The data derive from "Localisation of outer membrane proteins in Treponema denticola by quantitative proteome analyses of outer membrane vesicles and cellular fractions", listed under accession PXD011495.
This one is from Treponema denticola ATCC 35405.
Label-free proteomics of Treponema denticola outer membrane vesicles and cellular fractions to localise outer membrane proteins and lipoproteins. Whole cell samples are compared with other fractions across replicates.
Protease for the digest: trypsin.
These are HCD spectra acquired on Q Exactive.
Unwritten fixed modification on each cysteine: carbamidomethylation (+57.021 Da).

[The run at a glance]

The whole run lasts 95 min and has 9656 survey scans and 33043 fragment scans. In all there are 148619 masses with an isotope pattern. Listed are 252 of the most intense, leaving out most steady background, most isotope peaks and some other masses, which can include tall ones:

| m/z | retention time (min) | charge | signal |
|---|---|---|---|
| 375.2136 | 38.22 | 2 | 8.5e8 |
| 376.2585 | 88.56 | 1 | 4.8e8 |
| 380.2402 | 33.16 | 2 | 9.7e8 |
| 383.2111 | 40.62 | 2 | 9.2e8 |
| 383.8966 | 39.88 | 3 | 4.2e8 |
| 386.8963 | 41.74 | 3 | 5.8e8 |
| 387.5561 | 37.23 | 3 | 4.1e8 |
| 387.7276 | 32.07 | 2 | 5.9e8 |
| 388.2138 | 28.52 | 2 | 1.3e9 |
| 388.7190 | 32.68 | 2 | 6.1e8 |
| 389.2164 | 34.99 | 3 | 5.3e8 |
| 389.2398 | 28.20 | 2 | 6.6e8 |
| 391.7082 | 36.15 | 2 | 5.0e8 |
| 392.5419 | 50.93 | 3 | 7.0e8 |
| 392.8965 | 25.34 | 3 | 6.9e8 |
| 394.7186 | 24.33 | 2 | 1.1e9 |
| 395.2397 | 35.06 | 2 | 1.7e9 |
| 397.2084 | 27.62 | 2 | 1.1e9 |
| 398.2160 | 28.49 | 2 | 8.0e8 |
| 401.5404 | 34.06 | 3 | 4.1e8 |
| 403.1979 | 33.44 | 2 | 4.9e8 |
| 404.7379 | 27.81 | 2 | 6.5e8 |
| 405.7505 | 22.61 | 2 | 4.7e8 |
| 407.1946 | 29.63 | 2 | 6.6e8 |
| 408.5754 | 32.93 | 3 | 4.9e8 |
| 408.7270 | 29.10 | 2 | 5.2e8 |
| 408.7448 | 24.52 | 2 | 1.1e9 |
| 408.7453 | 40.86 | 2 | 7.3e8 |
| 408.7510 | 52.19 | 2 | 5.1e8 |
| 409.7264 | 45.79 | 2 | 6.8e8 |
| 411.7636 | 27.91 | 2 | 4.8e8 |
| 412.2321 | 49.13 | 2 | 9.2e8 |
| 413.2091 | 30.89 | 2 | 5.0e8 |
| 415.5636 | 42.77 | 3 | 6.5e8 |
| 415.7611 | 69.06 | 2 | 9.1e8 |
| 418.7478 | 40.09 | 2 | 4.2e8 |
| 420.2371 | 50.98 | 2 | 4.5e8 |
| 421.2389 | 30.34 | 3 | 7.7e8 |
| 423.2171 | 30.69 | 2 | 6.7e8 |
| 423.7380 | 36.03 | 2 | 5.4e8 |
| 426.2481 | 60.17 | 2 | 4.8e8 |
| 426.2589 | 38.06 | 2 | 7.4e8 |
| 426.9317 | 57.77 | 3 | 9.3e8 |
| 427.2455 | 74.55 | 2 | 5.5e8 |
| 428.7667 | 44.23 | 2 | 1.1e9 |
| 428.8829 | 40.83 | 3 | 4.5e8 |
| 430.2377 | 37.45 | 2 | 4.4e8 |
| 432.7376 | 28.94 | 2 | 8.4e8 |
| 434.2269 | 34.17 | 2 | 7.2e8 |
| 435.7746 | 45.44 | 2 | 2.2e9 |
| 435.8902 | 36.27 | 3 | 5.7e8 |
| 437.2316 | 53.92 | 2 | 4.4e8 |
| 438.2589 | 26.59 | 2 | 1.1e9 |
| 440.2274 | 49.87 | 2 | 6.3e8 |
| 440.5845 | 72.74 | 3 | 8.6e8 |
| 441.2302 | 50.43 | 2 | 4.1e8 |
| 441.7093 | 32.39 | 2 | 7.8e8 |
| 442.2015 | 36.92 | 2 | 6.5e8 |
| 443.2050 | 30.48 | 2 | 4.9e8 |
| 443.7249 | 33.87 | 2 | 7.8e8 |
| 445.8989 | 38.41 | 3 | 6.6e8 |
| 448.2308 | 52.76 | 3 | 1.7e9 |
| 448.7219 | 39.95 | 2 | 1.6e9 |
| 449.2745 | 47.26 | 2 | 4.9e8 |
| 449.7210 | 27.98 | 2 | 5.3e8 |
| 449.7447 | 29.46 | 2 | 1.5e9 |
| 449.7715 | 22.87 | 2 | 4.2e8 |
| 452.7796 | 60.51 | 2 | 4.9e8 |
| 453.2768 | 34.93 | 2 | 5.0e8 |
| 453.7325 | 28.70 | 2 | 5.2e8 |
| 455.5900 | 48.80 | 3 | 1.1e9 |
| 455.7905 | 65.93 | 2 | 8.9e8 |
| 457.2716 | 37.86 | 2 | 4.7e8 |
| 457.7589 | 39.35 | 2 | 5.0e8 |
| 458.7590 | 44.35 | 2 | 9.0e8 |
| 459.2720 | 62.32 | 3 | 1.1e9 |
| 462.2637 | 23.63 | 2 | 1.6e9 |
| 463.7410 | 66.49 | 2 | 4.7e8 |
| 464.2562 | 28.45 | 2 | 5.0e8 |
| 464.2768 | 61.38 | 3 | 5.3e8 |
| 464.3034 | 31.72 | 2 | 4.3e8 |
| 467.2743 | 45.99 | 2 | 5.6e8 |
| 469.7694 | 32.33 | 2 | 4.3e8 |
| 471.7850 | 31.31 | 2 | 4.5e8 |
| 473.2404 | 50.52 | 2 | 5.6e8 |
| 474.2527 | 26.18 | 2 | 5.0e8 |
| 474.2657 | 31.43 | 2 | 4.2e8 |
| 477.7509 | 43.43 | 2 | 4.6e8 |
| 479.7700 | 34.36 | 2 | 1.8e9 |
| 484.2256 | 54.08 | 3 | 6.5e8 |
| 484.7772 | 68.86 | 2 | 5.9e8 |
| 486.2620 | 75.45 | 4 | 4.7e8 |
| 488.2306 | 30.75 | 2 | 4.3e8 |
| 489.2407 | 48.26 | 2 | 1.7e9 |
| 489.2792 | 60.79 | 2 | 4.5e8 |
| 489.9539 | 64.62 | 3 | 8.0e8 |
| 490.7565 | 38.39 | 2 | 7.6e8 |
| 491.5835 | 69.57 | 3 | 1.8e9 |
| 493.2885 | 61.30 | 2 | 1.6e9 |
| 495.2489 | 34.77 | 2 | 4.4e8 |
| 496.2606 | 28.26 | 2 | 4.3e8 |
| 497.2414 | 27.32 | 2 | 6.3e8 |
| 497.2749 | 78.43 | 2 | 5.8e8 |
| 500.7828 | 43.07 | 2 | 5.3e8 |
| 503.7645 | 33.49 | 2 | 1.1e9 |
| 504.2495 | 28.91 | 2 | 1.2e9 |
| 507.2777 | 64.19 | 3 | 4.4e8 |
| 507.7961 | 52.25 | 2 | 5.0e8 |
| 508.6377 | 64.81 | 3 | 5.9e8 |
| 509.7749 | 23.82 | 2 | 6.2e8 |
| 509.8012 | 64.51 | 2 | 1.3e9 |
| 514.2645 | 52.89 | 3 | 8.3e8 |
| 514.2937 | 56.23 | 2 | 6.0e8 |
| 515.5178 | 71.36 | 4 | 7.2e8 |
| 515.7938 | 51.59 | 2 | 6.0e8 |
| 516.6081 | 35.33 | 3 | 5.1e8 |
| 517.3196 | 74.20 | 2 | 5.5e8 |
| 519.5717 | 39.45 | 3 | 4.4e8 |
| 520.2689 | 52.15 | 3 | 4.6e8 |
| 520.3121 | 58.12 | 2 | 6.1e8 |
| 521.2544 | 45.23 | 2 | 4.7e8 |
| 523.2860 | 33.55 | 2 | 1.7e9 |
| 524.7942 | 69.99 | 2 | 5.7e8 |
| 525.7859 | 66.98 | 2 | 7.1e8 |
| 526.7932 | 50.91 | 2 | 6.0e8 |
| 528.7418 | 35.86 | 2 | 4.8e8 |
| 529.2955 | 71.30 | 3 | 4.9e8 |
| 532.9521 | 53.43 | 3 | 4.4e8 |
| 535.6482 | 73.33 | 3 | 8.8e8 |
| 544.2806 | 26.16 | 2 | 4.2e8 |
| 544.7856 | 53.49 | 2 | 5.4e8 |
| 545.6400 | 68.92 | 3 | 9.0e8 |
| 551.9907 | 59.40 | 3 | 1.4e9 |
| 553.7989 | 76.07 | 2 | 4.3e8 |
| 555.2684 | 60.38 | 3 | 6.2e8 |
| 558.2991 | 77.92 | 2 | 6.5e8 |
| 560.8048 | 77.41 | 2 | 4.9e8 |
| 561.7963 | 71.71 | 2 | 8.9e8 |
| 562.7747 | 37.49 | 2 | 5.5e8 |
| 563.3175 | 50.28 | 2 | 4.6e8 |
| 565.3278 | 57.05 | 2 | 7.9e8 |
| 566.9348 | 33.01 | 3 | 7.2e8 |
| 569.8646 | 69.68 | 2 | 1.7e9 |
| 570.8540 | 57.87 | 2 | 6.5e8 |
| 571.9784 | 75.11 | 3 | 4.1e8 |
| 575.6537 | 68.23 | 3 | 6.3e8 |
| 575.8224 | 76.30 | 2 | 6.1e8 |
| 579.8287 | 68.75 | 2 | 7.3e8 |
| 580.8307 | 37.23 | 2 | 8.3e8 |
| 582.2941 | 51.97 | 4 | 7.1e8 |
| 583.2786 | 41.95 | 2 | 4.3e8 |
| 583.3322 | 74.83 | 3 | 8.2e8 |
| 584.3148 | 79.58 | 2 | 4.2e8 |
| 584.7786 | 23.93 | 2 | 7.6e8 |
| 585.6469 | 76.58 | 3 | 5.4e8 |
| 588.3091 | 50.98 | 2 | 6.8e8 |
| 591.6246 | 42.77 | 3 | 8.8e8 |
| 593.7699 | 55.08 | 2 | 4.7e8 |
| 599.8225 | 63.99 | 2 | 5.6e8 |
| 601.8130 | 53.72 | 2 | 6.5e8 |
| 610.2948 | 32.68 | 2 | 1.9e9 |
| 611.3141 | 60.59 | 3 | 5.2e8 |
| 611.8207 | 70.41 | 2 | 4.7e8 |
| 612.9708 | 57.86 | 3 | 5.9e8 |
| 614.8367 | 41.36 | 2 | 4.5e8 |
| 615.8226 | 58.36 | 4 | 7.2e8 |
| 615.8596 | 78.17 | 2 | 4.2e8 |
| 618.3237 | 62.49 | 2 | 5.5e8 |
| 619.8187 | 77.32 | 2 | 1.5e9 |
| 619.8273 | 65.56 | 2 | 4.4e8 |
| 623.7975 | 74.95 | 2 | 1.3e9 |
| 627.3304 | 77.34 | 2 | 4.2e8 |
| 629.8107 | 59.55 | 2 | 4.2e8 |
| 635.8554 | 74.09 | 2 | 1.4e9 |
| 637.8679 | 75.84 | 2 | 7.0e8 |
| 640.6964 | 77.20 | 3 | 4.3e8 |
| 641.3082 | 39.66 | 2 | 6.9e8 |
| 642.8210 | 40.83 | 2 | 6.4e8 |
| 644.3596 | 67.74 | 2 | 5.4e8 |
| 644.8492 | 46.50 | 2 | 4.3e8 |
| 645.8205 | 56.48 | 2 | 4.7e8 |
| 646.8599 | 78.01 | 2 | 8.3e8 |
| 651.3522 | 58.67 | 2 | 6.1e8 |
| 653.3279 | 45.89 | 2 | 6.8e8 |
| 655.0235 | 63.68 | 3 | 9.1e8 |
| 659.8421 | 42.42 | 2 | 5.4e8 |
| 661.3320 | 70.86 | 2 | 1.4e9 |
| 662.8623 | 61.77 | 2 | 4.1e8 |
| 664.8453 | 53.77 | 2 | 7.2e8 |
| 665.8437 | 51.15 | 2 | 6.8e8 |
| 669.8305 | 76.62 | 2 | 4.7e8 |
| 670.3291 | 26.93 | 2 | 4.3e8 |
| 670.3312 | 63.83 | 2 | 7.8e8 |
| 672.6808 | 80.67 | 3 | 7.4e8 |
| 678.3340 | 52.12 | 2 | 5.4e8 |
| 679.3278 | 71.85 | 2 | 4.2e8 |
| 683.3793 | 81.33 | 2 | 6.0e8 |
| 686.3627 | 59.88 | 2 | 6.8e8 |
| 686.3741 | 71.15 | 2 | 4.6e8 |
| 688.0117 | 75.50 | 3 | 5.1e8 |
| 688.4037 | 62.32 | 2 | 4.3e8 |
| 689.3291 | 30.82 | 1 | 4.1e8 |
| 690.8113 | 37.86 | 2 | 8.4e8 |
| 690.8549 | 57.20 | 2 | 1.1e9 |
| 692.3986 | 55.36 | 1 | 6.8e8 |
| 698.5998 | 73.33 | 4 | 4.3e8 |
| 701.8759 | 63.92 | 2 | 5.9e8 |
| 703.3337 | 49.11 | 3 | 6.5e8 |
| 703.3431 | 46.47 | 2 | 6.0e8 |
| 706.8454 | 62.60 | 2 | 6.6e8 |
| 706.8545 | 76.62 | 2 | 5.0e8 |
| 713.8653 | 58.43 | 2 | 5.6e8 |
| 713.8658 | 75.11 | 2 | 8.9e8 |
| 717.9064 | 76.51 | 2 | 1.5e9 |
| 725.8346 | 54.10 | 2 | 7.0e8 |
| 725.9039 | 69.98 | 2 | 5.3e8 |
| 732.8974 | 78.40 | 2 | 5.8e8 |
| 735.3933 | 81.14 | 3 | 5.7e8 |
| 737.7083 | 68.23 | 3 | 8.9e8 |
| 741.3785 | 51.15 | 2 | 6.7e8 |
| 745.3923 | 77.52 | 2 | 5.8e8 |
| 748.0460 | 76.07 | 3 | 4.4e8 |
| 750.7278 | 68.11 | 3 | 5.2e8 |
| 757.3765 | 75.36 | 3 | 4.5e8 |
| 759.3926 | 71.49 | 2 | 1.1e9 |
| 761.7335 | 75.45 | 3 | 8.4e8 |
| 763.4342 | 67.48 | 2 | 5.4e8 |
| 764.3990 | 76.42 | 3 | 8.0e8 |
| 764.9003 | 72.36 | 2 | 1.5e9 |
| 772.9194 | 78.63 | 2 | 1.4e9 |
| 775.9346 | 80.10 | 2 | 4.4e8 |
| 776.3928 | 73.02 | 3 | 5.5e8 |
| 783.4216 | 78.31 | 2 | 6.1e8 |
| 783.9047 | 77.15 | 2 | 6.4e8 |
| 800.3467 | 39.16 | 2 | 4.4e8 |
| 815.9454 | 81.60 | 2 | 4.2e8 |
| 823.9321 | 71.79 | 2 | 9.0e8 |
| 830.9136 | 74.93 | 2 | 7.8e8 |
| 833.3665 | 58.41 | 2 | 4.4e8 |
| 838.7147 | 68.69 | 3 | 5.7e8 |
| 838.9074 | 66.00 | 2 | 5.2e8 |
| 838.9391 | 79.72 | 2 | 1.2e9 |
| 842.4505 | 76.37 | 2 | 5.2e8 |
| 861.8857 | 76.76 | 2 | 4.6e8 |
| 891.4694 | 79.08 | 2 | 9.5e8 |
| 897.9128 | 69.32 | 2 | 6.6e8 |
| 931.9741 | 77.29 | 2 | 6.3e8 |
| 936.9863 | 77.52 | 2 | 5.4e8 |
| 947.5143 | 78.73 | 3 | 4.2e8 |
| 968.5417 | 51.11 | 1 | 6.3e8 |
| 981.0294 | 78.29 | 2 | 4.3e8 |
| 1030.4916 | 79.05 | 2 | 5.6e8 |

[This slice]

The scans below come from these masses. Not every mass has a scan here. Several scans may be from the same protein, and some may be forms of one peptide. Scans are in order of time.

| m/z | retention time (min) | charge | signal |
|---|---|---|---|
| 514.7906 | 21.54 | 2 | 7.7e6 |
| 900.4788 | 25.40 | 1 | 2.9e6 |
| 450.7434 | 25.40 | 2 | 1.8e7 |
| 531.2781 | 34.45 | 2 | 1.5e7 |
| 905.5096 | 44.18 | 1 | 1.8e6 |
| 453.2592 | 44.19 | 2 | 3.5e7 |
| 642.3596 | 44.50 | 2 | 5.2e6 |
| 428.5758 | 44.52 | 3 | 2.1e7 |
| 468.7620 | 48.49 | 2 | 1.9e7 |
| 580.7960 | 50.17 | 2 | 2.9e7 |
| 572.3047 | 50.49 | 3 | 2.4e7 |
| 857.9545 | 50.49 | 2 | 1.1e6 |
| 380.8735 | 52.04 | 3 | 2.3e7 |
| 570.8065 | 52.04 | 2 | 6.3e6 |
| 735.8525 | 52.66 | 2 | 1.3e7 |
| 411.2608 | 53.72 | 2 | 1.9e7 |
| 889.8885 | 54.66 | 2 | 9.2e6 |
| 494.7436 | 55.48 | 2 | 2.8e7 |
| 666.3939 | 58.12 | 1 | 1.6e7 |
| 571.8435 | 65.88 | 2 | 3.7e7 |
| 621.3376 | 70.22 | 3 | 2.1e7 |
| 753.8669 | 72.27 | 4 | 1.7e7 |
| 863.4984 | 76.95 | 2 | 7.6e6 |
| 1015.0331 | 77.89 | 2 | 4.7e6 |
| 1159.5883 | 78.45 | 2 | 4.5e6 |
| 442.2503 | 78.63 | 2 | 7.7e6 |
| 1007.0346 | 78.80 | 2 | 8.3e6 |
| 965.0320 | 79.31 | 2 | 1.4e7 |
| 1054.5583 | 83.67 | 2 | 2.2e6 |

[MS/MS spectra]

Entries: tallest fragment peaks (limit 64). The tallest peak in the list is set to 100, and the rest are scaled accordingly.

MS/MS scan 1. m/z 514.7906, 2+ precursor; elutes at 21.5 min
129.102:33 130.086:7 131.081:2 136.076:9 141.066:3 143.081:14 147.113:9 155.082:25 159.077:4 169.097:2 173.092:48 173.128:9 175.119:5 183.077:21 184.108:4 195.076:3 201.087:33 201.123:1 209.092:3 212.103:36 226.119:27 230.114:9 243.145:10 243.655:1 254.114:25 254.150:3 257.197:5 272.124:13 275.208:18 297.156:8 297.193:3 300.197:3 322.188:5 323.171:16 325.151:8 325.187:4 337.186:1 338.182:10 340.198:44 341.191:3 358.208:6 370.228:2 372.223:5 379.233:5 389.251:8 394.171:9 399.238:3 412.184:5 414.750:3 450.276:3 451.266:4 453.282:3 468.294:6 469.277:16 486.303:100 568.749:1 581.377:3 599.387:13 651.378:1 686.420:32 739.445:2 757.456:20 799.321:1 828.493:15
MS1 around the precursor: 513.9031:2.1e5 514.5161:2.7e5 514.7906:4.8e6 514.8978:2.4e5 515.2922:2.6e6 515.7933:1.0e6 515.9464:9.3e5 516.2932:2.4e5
Peak labels:
m/z 129.102: y1-18
m/z 130.086: y1-17
m/z 131.081: int AS-28
m/z 141.066: int AS-18
m/z 143.081: int AA
m/z 147.113: y1
m/z 159.077: int AS
m/z 173.092: a2
m/z 173.128: int SL-28
m/z 183.077: b2-18
m/z 184.108: int PN-28
m/z 201.087: b2
m/z 201.123: int SL
m/z 212.103: int PN
m/z 230.114: int AAS
m/z 243.145: int NK
m/z 254.114: b3-18
m/z 257.197: y2-18
m/z 272.124: b3
m/z 275.208: y2
m/z 300.197: y5(2+)
m/z 325.151: b4-18
m/z 325.187: int LPN
m/z 340.198: int PNK
m/z 370.228: y7-18(2+)
m/z 372.223: y3-17
m/z 379.233: y7(2+)
m/z 389.251: y3
m/z 412.184: b5-18
m/z 414.750: y8(2+)
m/z 453.282: int LPNK
m/z 468.294: y4-18
m/z 469.277: y4-17
m/z 486.303: y4
m/z 599.387: y5
m/z 686.420: y6
m/z 739.445: y7-18
m/z 757.456: y7
m/z 828.493: y8
Plausible peptides:
- EAAASLPNKK	99%
Protein: EF-hand domain-containing protein (TDE_2178, Q73KN9)

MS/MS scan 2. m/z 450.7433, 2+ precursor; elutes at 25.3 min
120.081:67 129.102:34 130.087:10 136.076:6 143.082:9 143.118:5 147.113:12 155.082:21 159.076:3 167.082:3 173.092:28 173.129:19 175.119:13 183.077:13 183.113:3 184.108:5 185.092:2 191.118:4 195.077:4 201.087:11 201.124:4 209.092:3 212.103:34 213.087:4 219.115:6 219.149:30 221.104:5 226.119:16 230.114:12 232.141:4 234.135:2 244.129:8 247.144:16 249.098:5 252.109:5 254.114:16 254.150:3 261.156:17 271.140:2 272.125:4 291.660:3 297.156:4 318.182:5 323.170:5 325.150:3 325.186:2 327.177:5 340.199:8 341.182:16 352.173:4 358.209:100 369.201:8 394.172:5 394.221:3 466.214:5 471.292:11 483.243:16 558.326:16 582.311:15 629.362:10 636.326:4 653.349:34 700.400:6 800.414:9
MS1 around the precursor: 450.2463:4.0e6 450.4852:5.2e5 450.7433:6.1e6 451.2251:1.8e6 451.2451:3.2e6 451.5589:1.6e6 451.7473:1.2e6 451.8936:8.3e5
Against scan 1, the neutral mass is about 128.09 Da lighter. The peaks in common include that scan's b2, b3 and y1. Shifted by that mass: scan 1's y3 to 261.156 (y2 here), y4 to 358.209 (y3 here), y5 to 471.292 (y4 here), y6 to 558.326 (y5 here), y7 to 629.362 (y6 here).
Peak labels:
m/z 129.102: y1-18
m/z 130.087: y1-17
m/z 147.113: y1
m/z 173.092: a2
m/z 183.077: b2-18
m/z 201.087: b2
m/z 212.103: int AAS-18
m/z 230.114: int AAS
m/z 244.129: a3
m/z 254.114: b3-18
m/z 261.156: y2
m/z 272.125: b3
m/z 325.150: b4-18
m/z 325.186: int LPN
m/z 340.199: y3-18
m/z 341.182: y3-17
m/z 358.209: y3
m/z 471.292: y4
m/z 558.326: y5
m/z 629.362: y6
m/z 700.400: y7
Plausible peptides:
- EAAASLPNK	99%
Protein: EF-hand domain-containing protein (TDE_2178, Q73KN9)

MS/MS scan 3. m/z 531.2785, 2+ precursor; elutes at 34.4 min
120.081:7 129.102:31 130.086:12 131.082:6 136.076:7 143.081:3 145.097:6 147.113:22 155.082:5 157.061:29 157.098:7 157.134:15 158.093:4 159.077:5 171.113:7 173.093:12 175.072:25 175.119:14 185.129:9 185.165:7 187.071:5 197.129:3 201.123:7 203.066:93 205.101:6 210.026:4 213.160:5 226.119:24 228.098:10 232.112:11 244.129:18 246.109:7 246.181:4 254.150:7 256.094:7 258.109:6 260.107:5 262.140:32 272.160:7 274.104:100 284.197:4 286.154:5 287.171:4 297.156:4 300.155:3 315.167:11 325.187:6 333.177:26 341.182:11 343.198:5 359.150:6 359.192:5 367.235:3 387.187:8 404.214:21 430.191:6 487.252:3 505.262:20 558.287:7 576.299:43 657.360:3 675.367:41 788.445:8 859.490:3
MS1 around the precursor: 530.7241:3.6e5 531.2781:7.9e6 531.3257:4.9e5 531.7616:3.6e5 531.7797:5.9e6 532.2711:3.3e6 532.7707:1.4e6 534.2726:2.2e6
Peak labels:
m/z 129.102: y1-18
m/z 130.086: y1-17
m/z 143.081: int AA
m/z 145.097: int AT-28
m/z 147.113: y1
m/z 155.082: int AT-18
m/z 157.134: int AL-28
m/z 159.077: int DA-28
m/z 171.113: int VA
m/z 173.093: int AT
m/z 175.072: a2
m/z 185.129: int AL
m/z 185.165: int LV-28
m/z 187.071: int DA
m/z 203.066: b2
m/z 213.160: int LV
m/z 244.129: y2-18
m/z 246.109: a3
m/z 254.150: int VAT-18
m/z 256.094: b3-18
m/z 258.109: int AAD
m/z 262.140: y2
m/z 272.160: int VAT
m/z 274.104: b3
m/z 284.197: int ALV
m/z 300.155: int DAL
m/z 315.167: y3-18
m/z 333.177: y3
m/z 343.198: int VATA
m/z 359.192: a4
m/z 387.187: b4
m/z 404.214: y4
m/z 487.252: y5-18
m/z 505.262: y5
m/z 558.287: y6-18
m/z 576.299: y6
m/z 657.360: y7-18
m/z 675.367: y7
m/z 788.445: y8
m/z 859.490: y9
Plausible peptides:
- SDALVATAADK	99%
Protein: EF-hand domain-containing protein (TDE_2178, Q73KN9)

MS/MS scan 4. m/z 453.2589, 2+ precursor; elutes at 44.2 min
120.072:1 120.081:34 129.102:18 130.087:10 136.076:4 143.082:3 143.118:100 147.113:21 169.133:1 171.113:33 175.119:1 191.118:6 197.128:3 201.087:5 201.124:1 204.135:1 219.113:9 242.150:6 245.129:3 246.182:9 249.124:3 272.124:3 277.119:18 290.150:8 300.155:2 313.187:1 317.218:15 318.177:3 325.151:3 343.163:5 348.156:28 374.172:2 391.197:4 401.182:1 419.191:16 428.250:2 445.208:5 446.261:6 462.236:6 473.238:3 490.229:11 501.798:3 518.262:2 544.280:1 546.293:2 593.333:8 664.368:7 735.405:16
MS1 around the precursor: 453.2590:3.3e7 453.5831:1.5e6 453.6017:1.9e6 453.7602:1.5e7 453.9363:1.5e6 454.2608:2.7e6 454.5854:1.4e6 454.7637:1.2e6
Peak labels:
m/z 120.081: Imm-F
m/z 129.102: y1-18
m/z 130.087: y1-17
m/z 143.082: int AA
m/z 143.118: a2
m/z 147.113: y1
m/z 171.113: b2
m/z 191.118: int AF-28
m/z 201.087: int EA
m/z 219.113: int AF
m/z 242.150: b3
m/z 246.182: y2
m/z 249.124: int FE-28
m/z 277.119: int FE
m/z 290.150: int AAF
m/z 300.155: int EAV
m/z 313.187: b4
m/z 317.218: y3
m/z 348.156: int AFE
m/z 419.191: int AAFE
m/z 428.250: y4-18
m/z 446.261: y4
m/z 593.333: y5
m/z 664.368: y6
m/z 735.405: y7
Plausible peptides:
- AVAAFEAVK	99%
Protein: EF-hand domain-containing protein (TDE_2178, Q73KN9)

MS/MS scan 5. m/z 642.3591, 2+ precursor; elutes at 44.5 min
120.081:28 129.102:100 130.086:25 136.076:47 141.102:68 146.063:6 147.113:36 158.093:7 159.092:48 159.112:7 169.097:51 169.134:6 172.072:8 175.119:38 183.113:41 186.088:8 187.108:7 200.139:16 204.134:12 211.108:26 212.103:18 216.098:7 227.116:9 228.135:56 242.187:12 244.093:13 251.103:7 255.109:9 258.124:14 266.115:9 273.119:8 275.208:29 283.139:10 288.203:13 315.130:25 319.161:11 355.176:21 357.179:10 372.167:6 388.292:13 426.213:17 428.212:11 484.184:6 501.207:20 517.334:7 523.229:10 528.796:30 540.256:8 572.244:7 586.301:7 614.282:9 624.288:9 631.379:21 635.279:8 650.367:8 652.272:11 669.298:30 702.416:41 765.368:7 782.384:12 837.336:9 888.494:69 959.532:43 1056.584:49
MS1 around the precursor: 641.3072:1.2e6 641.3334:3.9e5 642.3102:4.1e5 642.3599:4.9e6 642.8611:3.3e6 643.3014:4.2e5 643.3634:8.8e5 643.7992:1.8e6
Peak labels:
m/z 129.102: y1-18
m/z 130.086: y1-17
m/z 147.113: y1
m/z 159.092: Imm-W
m/z 200.139: a2
m/z 211.108: b2-17
m/z 228.135: b2
m/z 275.208: y2
m/z 283.139: int NPA
m/z 315.130: int ANE
m/z 355.176: int PAW
m/z 357.179: int NEI
m/z 372.167: int WAN
m/z 388.292: y3
m/z 426.213: int PAWA
m/z 428.212: int ANEI
m/z 501.207: int WANE
m/z 517.334: y4
m/z 528.796: y9(2+)
m/z 540.256: int PAWAN
m/z 631.379: y5
m/z 669.298: int PAWANE
m/z 702.416: y6
m/z 888.494: y7
m/z 959.532: y8
m/z 1056.584: y9
Plausible peptides:
- INPAWANEIKK	99%
Protein: EF-hand domain-containing protein (TDE_2178, Q73KN9)

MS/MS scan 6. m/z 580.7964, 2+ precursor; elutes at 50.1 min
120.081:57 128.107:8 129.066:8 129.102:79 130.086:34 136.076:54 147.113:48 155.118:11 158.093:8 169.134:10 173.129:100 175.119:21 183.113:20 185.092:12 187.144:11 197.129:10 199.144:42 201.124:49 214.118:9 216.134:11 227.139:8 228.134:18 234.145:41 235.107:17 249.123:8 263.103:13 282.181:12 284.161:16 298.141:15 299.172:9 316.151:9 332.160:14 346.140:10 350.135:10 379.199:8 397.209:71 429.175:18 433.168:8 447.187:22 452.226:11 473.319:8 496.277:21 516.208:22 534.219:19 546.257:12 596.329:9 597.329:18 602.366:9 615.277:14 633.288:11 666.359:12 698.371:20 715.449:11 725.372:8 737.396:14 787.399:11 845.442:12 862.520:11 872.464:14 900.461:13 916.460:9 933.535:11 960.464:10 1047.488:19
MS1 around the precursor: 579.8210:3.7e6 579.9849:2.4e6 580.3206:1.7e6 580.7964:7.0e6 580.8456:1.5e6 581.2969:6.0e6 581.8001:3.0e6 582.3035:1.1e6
Peak labels:
m/z 120.081: Imm-F
m/z 129.102: y1-18
m/z 130.086: y1-17
m/z 136.076: Imm-Y
m/z 147.113: y1
m/z 173.129: a2
m/z 183.113: b2-18
m/z 201.124: b2
m/z 216.134: y2-18
m/z 234.145: y2
m/z 235.107: int DF-28
m/z 249.123: int FT
m/z 263.103: int DF
m/z 298.141: b3-18
m/z 316.151: b3
m/z 350.135: int SDF
m/z 379.199: y3-18
m/z 397.209: y3
m/z 496.277: y4
m/z 546.257: b5-18
m/z 597.329: y5
m/z 698.371: y6
m/z 845.442: y7
m/z 960.464: y8
Plausible peptides:
- ISDFTTVYSK	99%
Protein: EF-hand domain-containing protein (TDE_2178, Q73KN9)

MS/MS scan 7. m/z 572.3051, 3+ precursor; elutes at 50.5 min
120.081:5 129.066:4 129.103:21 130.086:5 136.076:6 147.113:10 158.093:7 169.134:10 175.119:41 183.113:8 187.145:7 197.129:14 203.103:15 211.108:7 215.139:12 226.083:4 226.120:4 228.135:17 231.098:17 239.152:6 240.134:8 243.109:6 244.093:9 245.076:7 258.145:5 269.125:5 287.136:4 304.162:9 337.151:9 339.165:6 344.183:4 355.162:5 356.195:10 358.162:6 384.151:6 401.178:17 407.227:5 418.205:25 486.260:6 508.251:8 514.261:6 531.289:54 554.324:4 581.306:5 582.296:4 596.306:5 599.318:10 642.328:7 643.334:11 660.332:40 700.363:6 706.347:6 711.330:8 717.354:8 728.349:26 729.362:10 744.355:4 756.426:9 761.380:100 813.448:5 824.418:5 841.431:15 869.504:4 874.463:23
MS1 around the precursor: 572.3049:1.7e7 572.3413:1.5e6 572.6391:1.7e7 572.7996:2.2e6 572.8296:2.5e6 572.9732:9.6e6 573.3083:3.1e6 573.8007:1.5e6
Peak labels:
m/z 158.093: y1-17
m/z 175.119: y1
m/z 187.145: int IT-28
m/z 197.129: int IT-18
m/z 203.103: int TE-28
m/z 211.108: b2-17
m/z 215.139: int IT
m/z 226.083: int NE-18
m/z 228.135: b2
m/z 231.098: int TE
m/z 243.109: int NQ
m/z 244.093: int NE
m/z 245.076: int DE
m/z 287.136: y2-17
m/z 304.162: y2
m/z 339.165: b3-17
m/z 344.183: int ITE
m/z 356.195: b3
m/z 358.162: int DEI
m/z 401.178: y3-17
m/z 418.205: y3
m/z 486.260: int KDEI
m/z 514.261: y4-17
m/z 531.289: y4
m/z 581.306: b5-18
m/z 599.318: b5
m/z 642.328: y5-18
m/z 660.332: y5
m/z 711.330: b6-17
m/z 744.355: y6-17
m/z 761.380: y6
m/z 824.418: b7-17
m/z 874.463: y7
Plausible peptides:
- LNQKDEIITEINER	99%
Protein: EF-hand domain-containing protein (TDE_2178, Q73KN9)

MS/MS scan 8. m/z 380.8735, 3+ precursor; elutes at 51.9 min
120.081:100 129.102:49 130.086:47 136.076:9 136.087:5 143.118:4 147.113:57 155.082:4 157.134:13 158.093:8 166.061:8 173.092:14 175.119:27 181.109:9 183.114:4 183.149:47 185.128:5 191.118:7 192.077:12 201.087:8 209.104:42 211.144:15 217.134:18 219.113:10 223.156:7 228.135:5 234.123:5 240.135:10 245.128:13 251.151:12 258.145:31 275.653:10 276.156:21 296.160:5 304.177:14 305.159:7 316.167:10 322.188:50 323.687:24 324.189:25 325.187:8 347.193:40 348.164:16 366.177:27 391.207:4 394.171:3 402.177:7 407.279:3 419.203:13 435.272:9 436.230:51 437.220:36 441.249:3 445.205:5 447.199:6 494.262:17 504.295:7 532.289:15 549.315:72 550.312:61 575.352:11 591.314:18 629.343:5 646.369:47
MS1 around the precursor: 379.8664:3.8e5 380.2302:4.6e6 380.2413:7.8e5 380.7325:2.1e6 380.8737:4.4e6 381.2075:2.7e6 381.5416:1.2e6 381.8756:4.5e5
Peak labels:
m/z 120.081: Imm-F
m/z 129.102: y1-18
m/z 130.086: y1-17
m/z 147.113: y1
m/z 157.134: a2
m/z 185.128: b2
m/z 258.145: y2-18
m/z 275.653: b5(2+)
m/z 276.156: y2
m/z 296.160: y5(2+)
m/z 304.177: b3-18
m/z 316.167: int PFA
m/z 322.188: b3
m/z 347.193: y3
m/z 366.177: int HLD
m/z 407.279: a4
m/z 435.272: b4
m/z 445.205: int PFAE
m/z 494.262: y4
m/z 532.289: b5-18
m/z 591.314: y5
m/z 629.343: b6-18
Plausible peptides:
- LAHLDPFAEK	99%
Protein: EF-hand domain-containing protein (TDE_2178, Q73KN9)

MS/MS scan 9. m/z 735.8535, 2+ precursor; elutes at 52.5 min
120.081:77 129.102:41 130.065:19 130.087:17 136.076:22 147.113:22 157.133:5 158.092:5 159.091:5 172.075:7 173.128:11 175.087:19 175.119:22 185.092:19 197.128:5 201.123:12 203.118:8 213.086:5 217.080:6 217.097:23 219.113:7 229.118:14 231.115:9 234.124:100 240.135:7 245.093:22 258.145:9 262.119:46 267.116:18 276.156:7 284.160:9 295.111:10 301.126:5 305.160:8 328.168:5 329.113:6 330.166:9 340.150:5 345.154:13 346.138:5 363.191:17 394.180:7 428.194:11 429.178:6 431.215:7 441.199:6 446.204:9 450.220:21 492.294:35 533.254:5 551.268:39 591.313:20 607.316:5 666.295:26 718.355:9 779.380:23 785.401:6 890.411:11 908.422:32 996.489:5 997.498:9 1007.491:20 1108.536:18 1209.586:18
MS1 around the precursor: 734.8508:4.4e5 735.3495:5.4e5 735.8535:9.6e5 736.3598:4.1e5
Peak labels:
m/z 120.081: Imm-F
m/z 129.102: y1-18
m/z 130.087: y1-17
m/z 147.113: y1
m/z 173.128: int TV-28
m/z 201.123: int TV
m/z 217.080: int DT
m/z 229.118: int VE
m/z 234.124: a2
m/z 245.093: b2-17
m/z 258.145: y2-18
m/z 262.119: b2
m/z 276.156: y2
m/z 330.166: int TVE
m/z 345.154: b3-18
m/z 346.138: b3-17
m/z 363.191: y3
m/z 431.215: int TTVE
m/z 446.204: b4-18
m/z 450.220: y4
m/z 533.254: y5-18
m/z 551.268: y5
m/z 666.295: y6
m/z 779.380: y7
m/z 890.411: y8-18
m/z 908.422: y8
m/z 1007.491: y9
m/z 1209.586: y11
Plausible peptides:
- NFTTVELDTSSEK	99%
Protein: EF-hand domain-containing protein (TDE_2178, Q73KN9)

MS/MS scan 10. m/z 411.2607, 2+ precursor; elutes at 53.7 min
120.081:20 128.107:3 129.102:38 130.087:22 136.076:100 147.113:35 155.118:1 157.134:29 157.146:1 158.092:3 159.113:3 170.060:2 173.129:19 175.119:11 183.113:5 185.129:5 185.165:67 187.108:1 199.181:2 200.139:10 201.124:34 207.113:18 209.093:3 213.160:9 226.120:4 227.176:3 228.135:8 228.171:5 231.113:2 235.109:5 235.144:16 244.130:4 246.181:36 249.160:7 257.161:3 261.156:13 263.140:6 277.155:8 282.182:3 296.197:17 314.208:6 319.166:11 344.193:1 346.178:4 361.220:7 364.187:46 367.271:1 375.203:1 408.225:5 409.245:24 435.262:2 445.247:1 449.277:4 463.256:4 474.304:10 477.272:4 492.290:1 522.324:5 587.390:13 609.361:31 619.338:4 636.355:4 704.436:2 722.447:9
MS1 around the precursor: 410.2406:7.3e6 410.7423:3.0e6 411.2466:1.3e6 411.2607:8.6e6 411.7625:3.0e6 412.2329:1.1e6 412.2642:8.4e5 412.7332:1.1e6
Peak labels:
m/z 129.102: y1-18
m/z 130.087: y1-17
m/z 136.076: Imm-Y
m/z 147.113: y1
m/z 173.129: int LS-28
m/z 183.113: int LS-18
m/z 185.165: a2
m/z 201.124: int LS
m/z 213.160: b2
m/z 228.171: y2-18
m/z 235.144: int YV-28
m/z 246.181: y2
m/z 249.160: int LY-28
m/z 263.140: int YV
m/z 277.155: int LY
m/z 282.182: b3-18
m/z 296.197: int LSL-18
m/z 314.208: int LSL
m/z 346.178: int SLY-18
m/z 364.187: int SLY
m/z 409.245: y3
m/z 463.256: int SLYV
m/z 477.272: int LSLY
m/z 522.324: y4
m/z 609.361: y5
m/z 704.436: y6-18
m/z 722.447: y6
Plausible peptides:
- VLSLYVK	99%
Protein: EF-hand domain-containing protein (TDE_2178, Q73KN9)

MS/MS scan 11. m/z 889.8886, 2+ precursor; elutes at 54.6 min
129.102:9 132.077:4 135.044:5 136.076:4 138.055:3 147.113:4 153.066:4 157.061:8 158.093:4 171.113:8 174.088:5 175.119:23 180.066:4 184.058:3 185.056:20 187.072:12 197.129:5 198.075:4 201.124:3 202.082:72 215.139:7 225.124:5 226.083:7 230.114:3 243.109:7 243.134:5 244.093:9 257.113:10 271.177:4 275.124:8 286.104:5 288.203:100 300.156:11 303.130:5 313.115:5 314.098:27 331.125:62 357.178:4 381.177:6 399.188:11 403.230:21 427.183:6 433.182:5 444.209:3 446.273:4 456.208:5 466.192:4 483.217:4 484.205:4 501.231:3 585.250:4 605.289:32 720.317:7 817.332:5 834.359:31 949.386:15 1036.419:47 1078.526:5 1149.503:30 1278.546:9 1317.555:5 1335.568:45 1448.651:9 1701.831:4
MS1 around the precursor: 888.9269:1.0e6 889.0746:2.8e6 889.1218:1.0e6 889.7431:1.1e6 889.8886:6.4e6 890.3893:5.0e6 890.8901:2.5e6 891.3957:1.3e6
Peak labels:
m/z 158.093: y1-17
m/z 171.113: int LG
m/z 174.088: a2
m/z 175.119: y1
m/z 185.056: b2-17
m/z 187.072: int GE
m/z 201.124: int LS
m/z 202.082: b2
m/z 215.139: int EL-28
m/z 225.124: int EL-18
m/z 226.083: int NE-18
m/z 243.134: int EL
m/z 244.093: int NE
m/z 271.177: y2-17
m/z 288.203: y2
m/z 300.156: int ELG
m/z 303.130: a3
m/z 313.115: b3-18
m/z 314.098: b3-17
m/z 331.125: b3
m/z 357.178: int NEL
m/z 403.230: y3
m/z 427.183: b4-17
m/z 444.209: b4
m/z 466.192: y8-18(2+)
m/z 483.217: b5-18
m/z 484.205: b5-17
m/z 501.231: b5
m/z 605.289: y5
m/z 720.317: y6
m/z 817.332: y7-17
m/z 834.359: y7
m/z 949.386: y8
m/z 1036.419: y9
m/z 1149.503: y10
m/z 1278.546: y11
m/z 1317.555: y12-18
m/z 1335.568: y12
m/z 1448.651: y13
Plausible peptides:
- SNELGELSDNDSDDLR	99%
Protein: EF-hand domain-containing protein (TDE_2178, Q73KN9)

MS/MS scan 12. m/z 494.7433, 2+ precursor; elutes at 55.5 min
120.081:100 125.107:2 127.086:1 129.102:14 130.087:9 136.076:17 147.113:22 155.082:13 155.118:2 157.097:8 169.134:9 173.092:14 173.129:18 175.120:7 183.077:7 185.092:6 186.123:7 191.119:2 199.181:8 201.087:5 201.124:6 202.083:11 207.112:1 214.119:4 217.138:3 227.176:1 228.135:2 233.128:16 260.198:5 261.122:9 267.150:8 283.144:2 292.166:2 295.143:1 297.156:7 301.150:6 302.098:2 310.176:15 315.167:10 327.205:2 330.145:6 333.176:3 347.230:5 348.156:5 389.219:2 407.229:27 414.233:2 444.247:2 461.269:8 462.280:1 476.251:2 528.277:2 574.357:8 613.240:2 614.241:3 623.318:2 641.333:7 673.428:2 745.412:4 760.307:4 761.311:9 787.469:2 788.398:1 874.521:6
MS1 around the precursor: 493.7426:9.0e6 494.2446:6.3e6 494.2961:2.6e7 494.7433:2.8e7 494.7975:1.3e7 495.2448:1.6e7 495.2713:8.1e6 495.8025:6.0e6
Peak labels:
m/z 120.081: Imm-F
m/z 129.102: y1-18
m/z 130.087: y1-17
m/z 136.076: Imm-Y
m/z 147.113: y1
m/z 157.097: int SP-28
m/z 173.092: a2
m/z 183.077: b2-18
m/z 185.092: int SP
m/z 201.087: b2
m/z 233.128: int PY-28
m/z 261.122: int PY
m/z 267.150: int FF-28
m/z 292.166: y2-18
m/z 295.143: int FF
m/z 310.176: y2
m/z 330.145: b3-18
m/z 348.156: b3
m/z 389.219: y3-18
m/z 407.229: y3
m/z 476.251: y4-18
m/z 623.318: y5-18
m/z 641.333: y5
m/z 788.398: y6
Plausible peptides:
- EAFFSPYK	98%
Protein: EF-hand domain-containing protein (TDE_2178, Q73KN9)

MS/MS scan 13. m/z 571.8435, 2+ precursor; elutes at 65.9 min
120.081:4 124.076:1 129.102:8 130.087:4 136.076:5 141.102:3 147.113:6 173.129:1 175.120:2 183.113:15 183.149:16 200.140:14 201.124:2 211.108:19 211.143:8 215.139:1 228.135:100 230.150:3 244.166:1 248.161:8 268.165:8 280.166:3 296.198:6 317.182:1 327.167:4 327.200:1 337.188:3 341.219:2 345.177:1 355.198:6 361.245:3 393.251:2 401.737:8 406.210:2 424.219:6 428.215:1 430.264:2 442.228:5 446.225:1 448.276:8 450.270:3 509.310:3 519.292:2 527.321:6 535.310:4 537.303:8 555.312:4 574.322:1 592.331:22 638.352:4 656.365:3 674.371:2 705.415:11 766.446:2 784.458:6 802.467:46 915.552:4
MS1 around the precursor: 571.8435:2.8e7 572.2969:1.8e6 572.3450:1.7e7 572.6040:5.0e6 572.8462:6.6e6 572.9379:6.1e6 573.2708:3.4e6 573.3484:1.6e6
Peak labels:
m/z 129.102: y1-18
m/z 130.087: y1-17
m/z 147.113: y1
m/z 173.129: int SL-28
m/z 183.113: int SL-18
m/z 183.149: int IP-28
m/z 200.140: a2
m/z 201.124: int SL
m/z 211.108: b2-17
m/z 211.143: int IP
m/z 215.139: int LT
m/z 228.135: b2
m/z 230.150: y2-18
m/z 248.161: y2
m/z 268.165: int PLG
m/z 341.219: b3
m/z 345.177: int LGSS
m/z 355.198: int PLGS
m/z 361.245: y3
m/z 401.737: y8(2+)
m/z 430.264: y4-18
m/z 442.228: int PLGSS
m/z 448.276: y4
m/z 535.310: y5
m/z 555.312: int PLGSSL
m/z 574.322: y6-18
m/z 592.331: y6
m/z 705.415: y7
m/z 784.458: y8-18
m/z 802.467: y8
m/z 915.552: y9
Plausible peptides:
- INIPLGSSLTK	99%
Protein: EF-hand domain-containing protein (TDE_2178, Q73KN9)

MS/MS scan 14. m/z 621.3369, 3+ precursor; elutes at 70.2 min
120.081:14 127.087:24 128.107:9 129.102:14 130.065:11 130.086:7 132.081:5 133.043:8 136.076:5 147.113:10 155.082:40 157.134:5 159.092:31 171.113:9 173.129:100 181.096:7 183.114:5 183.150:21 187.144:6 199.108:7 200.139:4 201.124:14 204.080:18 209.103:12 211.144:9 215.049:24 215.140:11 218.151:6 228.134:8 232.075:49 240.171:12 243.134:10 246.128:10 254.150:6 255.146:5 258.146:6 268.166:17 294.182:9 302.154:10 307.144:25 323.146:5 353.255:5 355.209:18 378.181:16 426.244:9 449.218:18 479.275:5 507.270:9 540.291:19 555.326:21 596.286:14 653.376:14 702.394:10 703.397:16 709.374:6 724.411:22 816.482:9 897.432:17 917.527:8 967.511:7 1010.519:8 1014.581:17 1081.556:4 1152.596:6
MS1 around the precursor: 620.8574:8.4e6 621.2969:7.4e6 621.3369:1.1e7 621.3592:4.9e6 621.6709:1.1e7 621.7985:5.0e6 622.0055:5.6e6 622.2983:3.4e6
Peak labels:
m/z 129.102: y1-18
m/z 130.086: y1-17
m/z 147.113: y1
m/z 159.092: Imm-W
m/z 173.129: a2
m/z 183.114: b2-18
m/z 200.139: y2-18
m/z 201.124: b2
m/z 218.151: y2
m/z 258.146: b3
m/z 268.166: int IGP
m/z 323.146: int NAH
m/z 355.209: y3
m/z 426.244: y4
m/z 540.291: y5
m/z 653.376: y6
m/z 724.411: y7
m/z 967.511: y9
m/z 1081.556: y10
m/z 1152.596: y11
Plausible peptides:
- SIGPILEANGWAINAHAK	99%
Protein: EF-hand domain-containing protein (TDE_2178, Q73KN9)

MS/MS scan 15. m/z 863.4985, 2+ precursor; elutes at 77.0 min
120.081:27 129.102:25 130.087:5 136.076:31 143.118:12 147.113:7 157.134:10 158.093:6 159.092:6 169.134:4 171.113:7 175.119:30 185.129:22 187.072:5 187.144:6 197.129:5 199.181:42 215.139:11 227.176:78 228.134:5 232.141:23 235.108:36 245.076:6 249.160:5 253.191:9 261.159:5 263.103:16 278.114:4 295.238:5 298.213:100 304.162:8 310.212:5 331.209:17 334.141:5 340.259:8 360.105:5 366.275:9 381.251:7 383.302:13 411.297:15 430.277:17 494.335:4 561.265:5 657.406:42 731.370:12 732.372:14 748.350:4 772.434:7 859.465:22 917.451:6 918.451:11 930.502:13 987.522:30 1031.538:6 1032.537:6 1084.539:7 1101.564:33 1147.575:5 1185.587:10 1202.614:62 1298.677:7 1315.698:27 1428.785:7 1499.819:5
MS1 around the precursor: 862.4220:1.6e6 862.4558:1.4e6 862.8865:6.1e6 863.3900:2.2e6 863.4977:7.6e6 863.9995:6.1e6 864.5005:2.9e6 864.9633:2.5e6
Peak labels:
m/z 157.134: int LA-28
m/z 158.093: y1-17
m/z 175.119: y1
m/z 185.129: int LA
m/z 187.144: int LT-28
m/z 197.129: int LT-18
m/z 199.181: a2
m/z 215.139: int LT
m/z 227.176: b2
m/z 228.134: int NI
m/z 232.141: y2
m/z 298.213: b3
m/z 331.209: y3
m/z 383.302: a4
m/z 411.297: b4
m/z 430.277: y4
m/z 657.406: y6
m/z 772.434: y7
m/z 859.465: y8
m/z 930.502: y9
m/z 987.522: y10
m/z 1084.539: y11-17
m/z 1101.564: y11
m/z 1185.587: y12-17
m/z 1202.614: y12
m/z 1298.677: y13-17
m/z 1315.698: y13
m/z 1428.785: y14
m/z 1499.819: y15
Plausible peptides:
- LLALLTNGASDNIVVGR	99%
Protein: EF-hand domain-containing protein (TDE_2178, Q73KN9)

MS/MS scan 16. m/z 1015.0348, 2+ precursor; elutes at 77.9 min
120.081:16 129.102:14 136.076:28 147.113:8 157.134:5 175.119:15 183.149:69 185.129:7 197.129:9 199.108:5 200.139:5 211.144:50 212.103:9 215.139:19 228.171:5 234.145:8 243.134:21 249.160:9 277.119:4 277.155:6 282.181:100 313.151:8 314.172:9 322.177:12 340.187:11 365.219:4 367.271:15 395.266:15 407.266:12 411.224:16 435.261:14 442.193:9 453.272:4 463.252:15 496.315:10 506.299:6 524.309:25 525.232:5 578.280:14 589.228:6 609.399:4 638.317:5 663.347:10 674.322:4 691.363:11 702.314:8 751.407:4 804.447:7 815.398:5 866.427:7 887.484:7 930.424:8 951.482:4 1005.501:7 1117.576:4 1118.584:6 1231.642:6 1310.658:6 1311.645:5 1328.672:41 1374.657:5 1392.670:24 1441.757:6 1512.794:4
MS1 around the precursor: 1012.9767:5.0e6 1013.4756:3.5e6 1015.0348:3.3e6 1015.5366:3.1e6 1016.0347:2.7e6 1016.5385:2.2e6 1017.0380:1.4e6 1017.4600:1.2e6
Peak labels:
m/z 129.102: y1-18
m/z 147.113: y1
m/z 215.139: a2
m/z 234.145: y2
m/z 243.134: b2
m/z 282.181: int PIA
m/z 313.151: int PNT
m/z 322.177: b3-18
m/z 340.187: b3
m/z 395.266: int LPIA
m/z 435.261: b4-18
m/z 442.193: int PNTE
m/z 453.272: b4
m/z 463.252: y4
m/z 496.315: a5
m/z 506.299: b5-18
m/z 524.309: b5
m/z 578.280: y5
m/z 589.228: int PNTEM[Oxidation]
m/z 691.363: y6
m/z 702.314: int PNTEM[Oxidation]L
m/z 804.447: y7
m/z 887.484: y8-64
m/z 951.482: y8
m/z 1117.576: y10-64
m/z 1328.672: y12-64
m/z 1374.657: y12-18
m/z 1392.670: y12
m/z 1441.757: y13-64
m/z 1512.794: y14-64
Plausible peptides:
- ELPIALPNTEM[Oxidation]LLDTQSK	99%
Protein: EF-hand domain-containing protein (TDE_2178, Q73KN9)

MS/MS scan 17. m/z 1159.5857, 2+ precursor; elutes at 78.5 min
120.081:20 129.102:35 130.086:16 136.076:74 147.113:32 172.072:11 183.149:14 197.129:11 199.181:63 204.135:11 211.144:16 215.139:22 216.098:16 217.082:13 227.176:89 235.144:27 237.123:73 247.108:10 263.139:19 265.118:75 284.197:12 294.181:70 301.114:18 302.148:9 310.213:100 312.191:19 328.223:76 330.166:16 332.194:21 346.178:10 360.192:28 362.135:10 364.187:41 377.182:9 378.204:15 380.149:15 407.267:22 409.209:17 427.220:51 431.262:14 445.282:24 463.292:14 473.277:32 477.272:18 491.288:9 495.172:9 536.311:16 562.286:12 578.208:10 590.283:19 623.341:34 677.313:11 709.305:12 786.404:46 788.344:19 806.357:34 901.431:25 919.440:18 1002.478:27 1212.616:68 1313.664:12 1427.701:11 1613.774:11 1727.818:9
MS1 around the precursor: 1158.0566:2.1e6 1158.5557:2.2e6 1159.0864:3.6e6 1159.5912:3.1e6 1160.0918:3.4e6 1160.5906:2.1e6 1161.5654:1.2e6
Peak labels:
m/z 120.081: Imm-F
m/z 129.102: y1-18
m/z 130.086: y1-17
m/z 136.076: Imm-Y
m/z 147.113: y1
m/z 172.072: int NG
m/z 183.149: int PL-28
m/z 197.129: int LT-18
m/z 199.181: a2
m/z 211.144: int PL
m/z 215.139: int LT
m/z 216.098: int NT
m/z 217.082: int TD
m/z 227.176: b2
m/z 235.144: int YV-28
m/z 237.123: int TY-28
m/z 247.108: int TY-18
m/z 263.139: int YV
m/z 265.118: int TY
m/z 294.181: y2
m/z 301.114: int NGE
m/z 310.213: b3-18
m/z 312.191: int TPL
m/z 328.223: b3
m/z 330.166: int LTD
m/z 346.178: int TYV-18
m/z 360.192: int LTY-18
m/z 362.135: int TDY-18
m/z 364.187: int TYV
m/z 377.182: int YVN
m/z 378.204: int LTY
m/z 380.149: int TDY
m/z 407.267: y3
m/z 427.220: int PLTD
m/z 463.292: a4
m/z 473.277: b4-18
m/z 477.272: int LTYV
m/z 491.288: b4
m/z 495.172: int DYSE
m/z 536.311: y4
m/z 590.283: int PLTDY
m/z 623.341: y5
m/z 677.313: int PLTDYS
m/z 786.404: y6
m/z 901.431: y7
m/z 1002.478: y8
m/z 1212.616: y10
m/z 1313.664: y11
m/z 1427.701: y12
m/z 1613.774: y14
m/z 1727.818: y15
Plausible peptides:
- LLTYVNGENTPLTDYSEIFK as its M+1 isotope	98%
Protein: EF-hand domain-containing protein (TDE_2178, Q73KN9)

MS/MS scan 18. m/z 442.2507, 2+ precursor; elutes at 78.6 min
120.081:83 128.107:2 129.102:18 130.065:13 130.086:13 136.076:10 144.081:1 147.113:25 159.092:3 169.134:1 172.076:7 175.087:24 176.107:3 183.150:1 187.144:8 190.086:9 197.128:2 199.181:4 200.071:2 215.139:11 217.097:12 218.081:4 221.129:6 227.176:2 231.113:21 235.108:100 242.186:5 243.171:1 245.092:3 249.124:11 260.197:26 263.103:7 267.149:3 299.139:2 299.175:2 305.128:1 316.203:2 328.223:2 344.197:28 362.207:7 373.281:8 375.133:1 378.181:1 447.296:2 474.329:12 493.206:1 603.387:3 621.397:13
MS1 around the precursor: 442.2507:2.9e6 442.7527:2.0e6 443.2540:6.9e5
Peak labels:
m/z 120.081: Imm-F
m/z 129.102: y1-18
m/z 130.086: y1-17
m/z 147.113: y1
m/z 187.144: int TL-28
m/z 197.128: int TL-18
m/z 199.181: int LL-28
m/z 215.139: int TL
m/z 221.129: int FT-28
m/z 227.176: int LL
m/z 231.113: int FT-18
m/z 235.108: a2
m/z 242.186: y2-18
m/z 243.171: y2-17
m/z 245.092: b2-18
m/z 249.124: int FT
m/z 260.197: y2
m/z 263.103: b2
m/z 328.223: int TLL
m/z 344.197: int FTL-18
m/z 362.207: int FTL
m/z 373.281: y3
m/z 474.329: y4
m/z 493.206: b4-18
m/z 603.387: y5-18
m/z 621.397: y5
Plausible peptides:
- DFFTLLK	99%
Protein: EF-hand domain-containing protein (TDE_2178, Q73KN9)

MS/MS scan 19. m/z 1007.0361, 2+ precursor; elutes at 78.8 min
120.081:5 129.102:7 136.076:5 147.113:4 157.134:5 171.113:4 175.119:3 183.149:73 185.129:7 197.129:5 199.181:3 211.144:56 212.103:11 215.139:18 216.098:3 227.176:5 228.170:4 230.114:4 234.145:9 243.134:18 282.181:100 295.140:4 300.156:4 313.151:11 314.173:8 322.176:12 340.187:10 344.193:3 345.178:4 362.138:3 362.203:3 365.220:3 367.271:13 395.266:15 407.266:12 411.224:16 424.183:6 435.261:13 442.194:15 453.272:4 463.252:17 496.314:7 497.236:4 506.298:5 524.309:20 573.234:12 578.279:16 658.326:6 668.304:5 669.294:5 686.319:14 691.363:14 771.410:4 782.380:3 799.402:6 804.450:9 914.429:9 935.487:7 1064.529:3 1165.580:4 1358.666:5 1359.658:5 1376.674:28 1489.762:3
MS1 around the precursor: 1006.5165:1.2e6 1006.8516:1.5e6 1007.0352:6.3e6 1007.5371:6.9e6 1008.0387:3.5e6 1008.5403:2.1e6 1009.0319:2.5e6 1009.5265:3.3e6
Compared with scan 16, the neutral mass is about 16.00 Da lighter. The peaks in common include that scan's b4, b5, y1, y2, y4, y5, y6 and y7. Shifted by that mass: scan 16's y8 to 935.487, y12 to 1376.674.
Peak labels:
m/z 129.102: y1-18
m/z 147.113: y1
m/z 215.139: a2
m/z 234.145: y2
m/z 243.134: b2
m/z 282.181: int PIA
m/z 295.140: int PNT-18
m/z 313.151: int PNT
m/z 322.176: b3-18
m/z 340.187: b3
m/z 344.193: y3-18
m/z 345.178: y3-17
m/z 362.138: int TEM
m/z 362.203: y3
m/z 395.266: int LPIA
m/z 435.261: b4-18
m/z 442.194: int PNTE
m/z 453.272: b4
m/z 463.252: y4
m/z 496.314: a5
m/z 506.298: b5-18
m/z 524.309: b5
m/z 573.234: int PNTEM
m/z 578.279: y5
m/z 686.319: int PNTEML
m/z 691.363: y6
m/z 804.450: y7
m/z 935.487: y8
m/z 1064.529: y9
m/z 1165.580: y10
m/z 1358.666: y12-18
m/z 1359.658: y12-17
m/z 1376.674: y12
m/z 1489.762: y13
Plausible peptides:
- ELPIALPNTEMLLDTQSK	99%
Protein: EF-hand domain-containing protein (TDE_2178, Q73KN9)

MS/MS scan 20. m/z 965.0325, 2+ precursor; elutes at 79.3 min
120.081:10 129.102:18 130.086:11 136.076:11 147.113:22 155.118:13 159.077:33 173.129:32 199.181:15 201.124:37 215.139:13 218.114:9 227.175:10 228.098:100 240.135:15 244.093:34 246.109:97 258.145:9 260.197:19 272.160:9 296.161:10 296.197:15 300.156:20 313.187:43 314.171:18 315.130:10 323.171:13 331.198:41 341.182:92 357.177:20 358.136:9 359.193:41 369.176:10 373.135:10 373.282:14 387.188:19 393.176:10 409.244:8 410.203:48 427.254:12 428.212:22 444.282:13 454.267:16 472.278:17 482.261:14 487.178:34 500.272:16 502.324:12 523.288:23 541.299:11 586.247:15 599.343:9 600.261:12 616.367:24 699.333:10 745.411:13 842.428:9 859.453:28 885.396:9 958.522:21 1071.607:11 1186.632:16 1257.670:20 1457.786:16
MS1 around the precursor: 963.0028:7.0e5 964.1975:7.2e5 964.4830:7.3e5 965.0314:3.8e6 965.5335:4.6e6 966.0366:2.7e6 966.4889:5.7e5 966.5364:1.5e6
Peak labels:
m/z 129.102: y1-18
m/z 130.086: y1-17
m/z 147.113: y1
m/z 159.077: b2
m/z 173.129: int SI-28
m/z 199.181: int II-28
m/z 201.124: int SI
m/z 218.114: a3
m/z 227.175: int II
m/z 228.098: b3-18
m/z 240.135: int GSI-18
m/z 244.093: int NE
m/z 246.109: b3
m/z 258.145: int GSI
m/z 260.197: y2
m/z 272.160: int SLA
m/z 300.156: int LAD
m/z 331.198: a4
m/z 341.182: b4-18
m/z 357.177: int NEI
m/z 358.136: int NEN
m/z 359.193: b4
m/z 373.135: int ENE
m/z 373.282: y3
m/z 387.188: int SLAD
m/z 444.282: a5
m/z 454.267: b5-18
m/z 472.278: b5
m/z 487.178: int NENE
m/z 502.324: y4
m/z 541.299: b6-18
m/z 599.343: y5-17
m/z 616.367: y5
m/z 745.411: y6
m/z 842.428: y7-17
m/z 859.453: y7
m/z 958.522: y8
m/z 1071.607: y9
m/z 1186.632: y10
m/z 1257.670: y11
m/z 1457.786: y13
Plausible peptides:
- TGSIISLADIVNENEIIK	99%
Protein: EF-hand domain-containing protein (TDE_2178, Q73KN9)

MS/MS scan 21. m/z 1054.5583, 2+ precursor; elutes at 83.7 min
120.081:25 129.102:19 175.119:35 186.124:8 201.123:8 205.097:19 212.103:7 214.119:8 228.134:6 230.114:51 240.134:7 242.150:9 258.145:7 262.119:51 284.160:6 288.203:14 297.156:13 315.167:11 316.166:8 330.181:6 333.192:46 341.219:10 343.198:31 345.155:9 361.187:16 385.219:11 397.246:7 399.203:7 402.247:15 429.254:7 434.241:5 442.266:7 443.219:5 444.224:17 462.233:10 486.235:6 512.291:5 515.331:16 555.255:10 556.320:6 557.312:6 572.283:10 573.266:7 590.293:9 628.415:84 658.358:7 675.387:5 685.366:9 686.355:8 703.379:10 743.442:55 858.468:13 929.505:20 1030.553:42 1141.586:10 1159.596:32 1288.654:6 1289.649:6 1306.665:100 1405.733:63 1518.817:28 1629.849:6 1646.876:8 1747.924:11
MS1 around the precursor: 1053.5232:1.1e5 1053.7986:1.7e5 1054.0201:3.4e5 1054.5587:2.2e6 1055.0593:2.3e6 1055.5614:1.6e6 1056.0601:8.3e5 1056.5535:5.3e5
Peak labels:
m/z 120.081: Imm-F
m/z 175.119: y1
m/z 201.123: int VT
m/z 205.097: b2
m/z 212.103: int TQ-18
m/z 214.119: int GGV
m/z 228.134: int LN
m/z 230.114: int TQ
m/z 240.134: int GVT-18
m/z 242.150: int QL
m/z 258.145: int GVT
m/z 262.119: b3
m/z 288.203: y2
m/z 315.167: int GGVT
m/z 333.192: a4
m/z 341.219: int QLV
m/z 343.198: int TQL
m/z 361.187: b4
m/z 385.219: y3-17
m/z 402.247: y3
m/z 434.241: a5
m/z 442.266: int VTQL
m/z 444.224: b5-18
m/z 462.233: b5
m/z 515.331: y4
m/z 572.283: b6-18
m/z 573.266: b6-17
m/z 590.293: b6
m/z 628.415: y5
m/z 675.387: a7
m/z 685.366: b7-18
m/z 686.355: b7-17
m/z 703.379: b7
m/z 743.442: y6
m/z 858.468: y7
m/z 929.505: y8
m/z 1030.553: y9
m/z 1141.586: y10-18
m/z 1159.596: y10
m/z 1288.654: y11-18
m/z 1289.649: y11-17
m/z 1306.665: y11
m/z 1405.733: y12
m/z 1518.817: y13
m/z 1629.849: y14-17
m/z 1646.876: y14
m/z 1747.924: y15
Plausible peptides:
- FGGVTQLVFETADDILNLR	99%
Protein: EF-hand domain-containing protein (TDE_2178, Q73KN9)

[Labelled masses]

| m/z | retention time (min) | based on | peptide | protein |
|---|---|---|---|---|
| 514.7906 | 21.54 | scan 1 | EAAASLPNKK | EF-hand domain-containing protein (Q73KN9) |
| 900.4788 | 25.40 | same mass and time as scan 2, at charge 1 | EAAASLPNK | EF-hand domain-containing protein (Q73KN9) |
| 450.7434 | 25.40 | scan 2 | EAAASLPNK | EF-hand domain-containing protein (Q73KN9) |
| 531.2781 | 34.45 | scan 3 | SDALVATAADK | EF-hand domain-containing protein (Q73KN9) |
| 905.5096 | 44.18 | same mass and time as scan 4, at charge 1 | AVAAFEAVK | EF-hand domain-containing protein (Q73KN9) |
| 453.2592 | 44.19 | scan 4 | AVAAFEAVK | EF-hand domain-containing protein (Q73KN9) |
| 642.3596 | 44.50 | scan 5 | INPAWANEIKK | EF-hand domain-containing protein (Q73KN9) |
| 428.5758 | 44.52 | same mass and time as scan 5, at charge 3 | INPAWANEIKK | EF-hand domain-containing protein (Q73KN9) |
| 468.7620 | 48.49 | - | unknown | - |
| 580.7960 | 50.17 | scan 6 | ISDFTTVYSK | EF-hand domain-containing protein (Q73KN9) |
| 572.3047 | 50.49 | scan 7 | LNQKDEIITEINER | EF-hand domain-containing protein (Q73KN9) |
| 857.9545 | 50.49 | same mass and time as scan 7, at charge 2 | LNQKDEIITEINER | EF-hand domain-containing protein (Q73KN9) |
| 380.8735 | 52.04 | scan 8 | LAHLDPFAEK | EF-hand domain-containing protein (Q73KN9) |
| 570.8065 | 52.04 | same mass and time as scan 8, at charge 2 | LAHLDPFAEK | EF-hand domain-containing protein (Q73KN9) |
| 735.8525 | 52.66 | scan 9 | NFTTVELDTSSEK | EF-hand domain-containing protein (Q73KN9) |
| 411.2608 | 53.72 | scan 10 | VLSLYVK | EF-hand domain-containing protein (Q73KN9) |
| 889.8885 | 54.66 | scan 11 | SNELGELSDNDSDDLR | EF-hand domain-containing protein (Q73KN9) |
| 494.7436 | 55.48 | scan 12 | EAFFSPYK | EF-hand domain-containing protein (Q73KN9) |
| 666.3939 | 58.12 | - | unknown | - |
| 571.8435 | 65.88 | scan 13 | INIPLGSSLTK | EF-hand domain-containing protein (Q73KN9) |
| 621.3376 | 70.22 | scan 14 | SIGPILEANGWAINAHAK | EF-hand domain-containing protein (Q73KN9) |
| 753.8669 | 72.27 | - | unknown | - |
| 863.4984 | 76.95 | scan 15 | LLALLTNGASDNIVVGR | EF-hand domain-containing protein (Q73KN9) |
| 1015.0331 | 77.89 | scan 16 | ELPIALPNTEM[Oxidation]LLDTQSK | EF-hand domain-containing protein (Q73KN9) |
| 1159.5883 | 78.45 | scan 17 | LLTYVNGENTPLTDYSEIFK as its M+1 isotope | EF-hand domain-containing protein (Q73KN9) |
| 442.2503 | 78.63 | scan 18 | DFFTLLK | EF-hand domain-containing protein (Q73KN9) |
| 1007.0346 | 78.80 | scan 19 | ELPIALPNTEMLLDTQSK | EF-hand domain-containing protein (Q73KN9) |
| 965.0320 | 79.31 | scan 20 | TGSIISLADIVNENEIIK | EF-hand domain-containing protein (Q73KN9) |
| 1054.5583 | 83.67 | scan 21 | FGGVTQLVFETADDILNLR | EF-hand domain-containing protein (Q73KN9) |

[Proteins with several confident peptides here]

- Scans 1, 2, 3, 4, 5, 6, 7, 8, 9, 10, 11, 12, 13, 14, 15, 16, 17, 18, 19, 20 and 21: 20 peptides of EF-hand domain-containing protein (TDE_2178, Q73KN9). These scans cover residues 11-29, 117-150, 154-160, 203-211, 223-255, 258-286, 314-323, 341-354, 376-382, 447-463, 491-498, 519-529, 536-545, 606-634 and 644-653 of its 691 residues.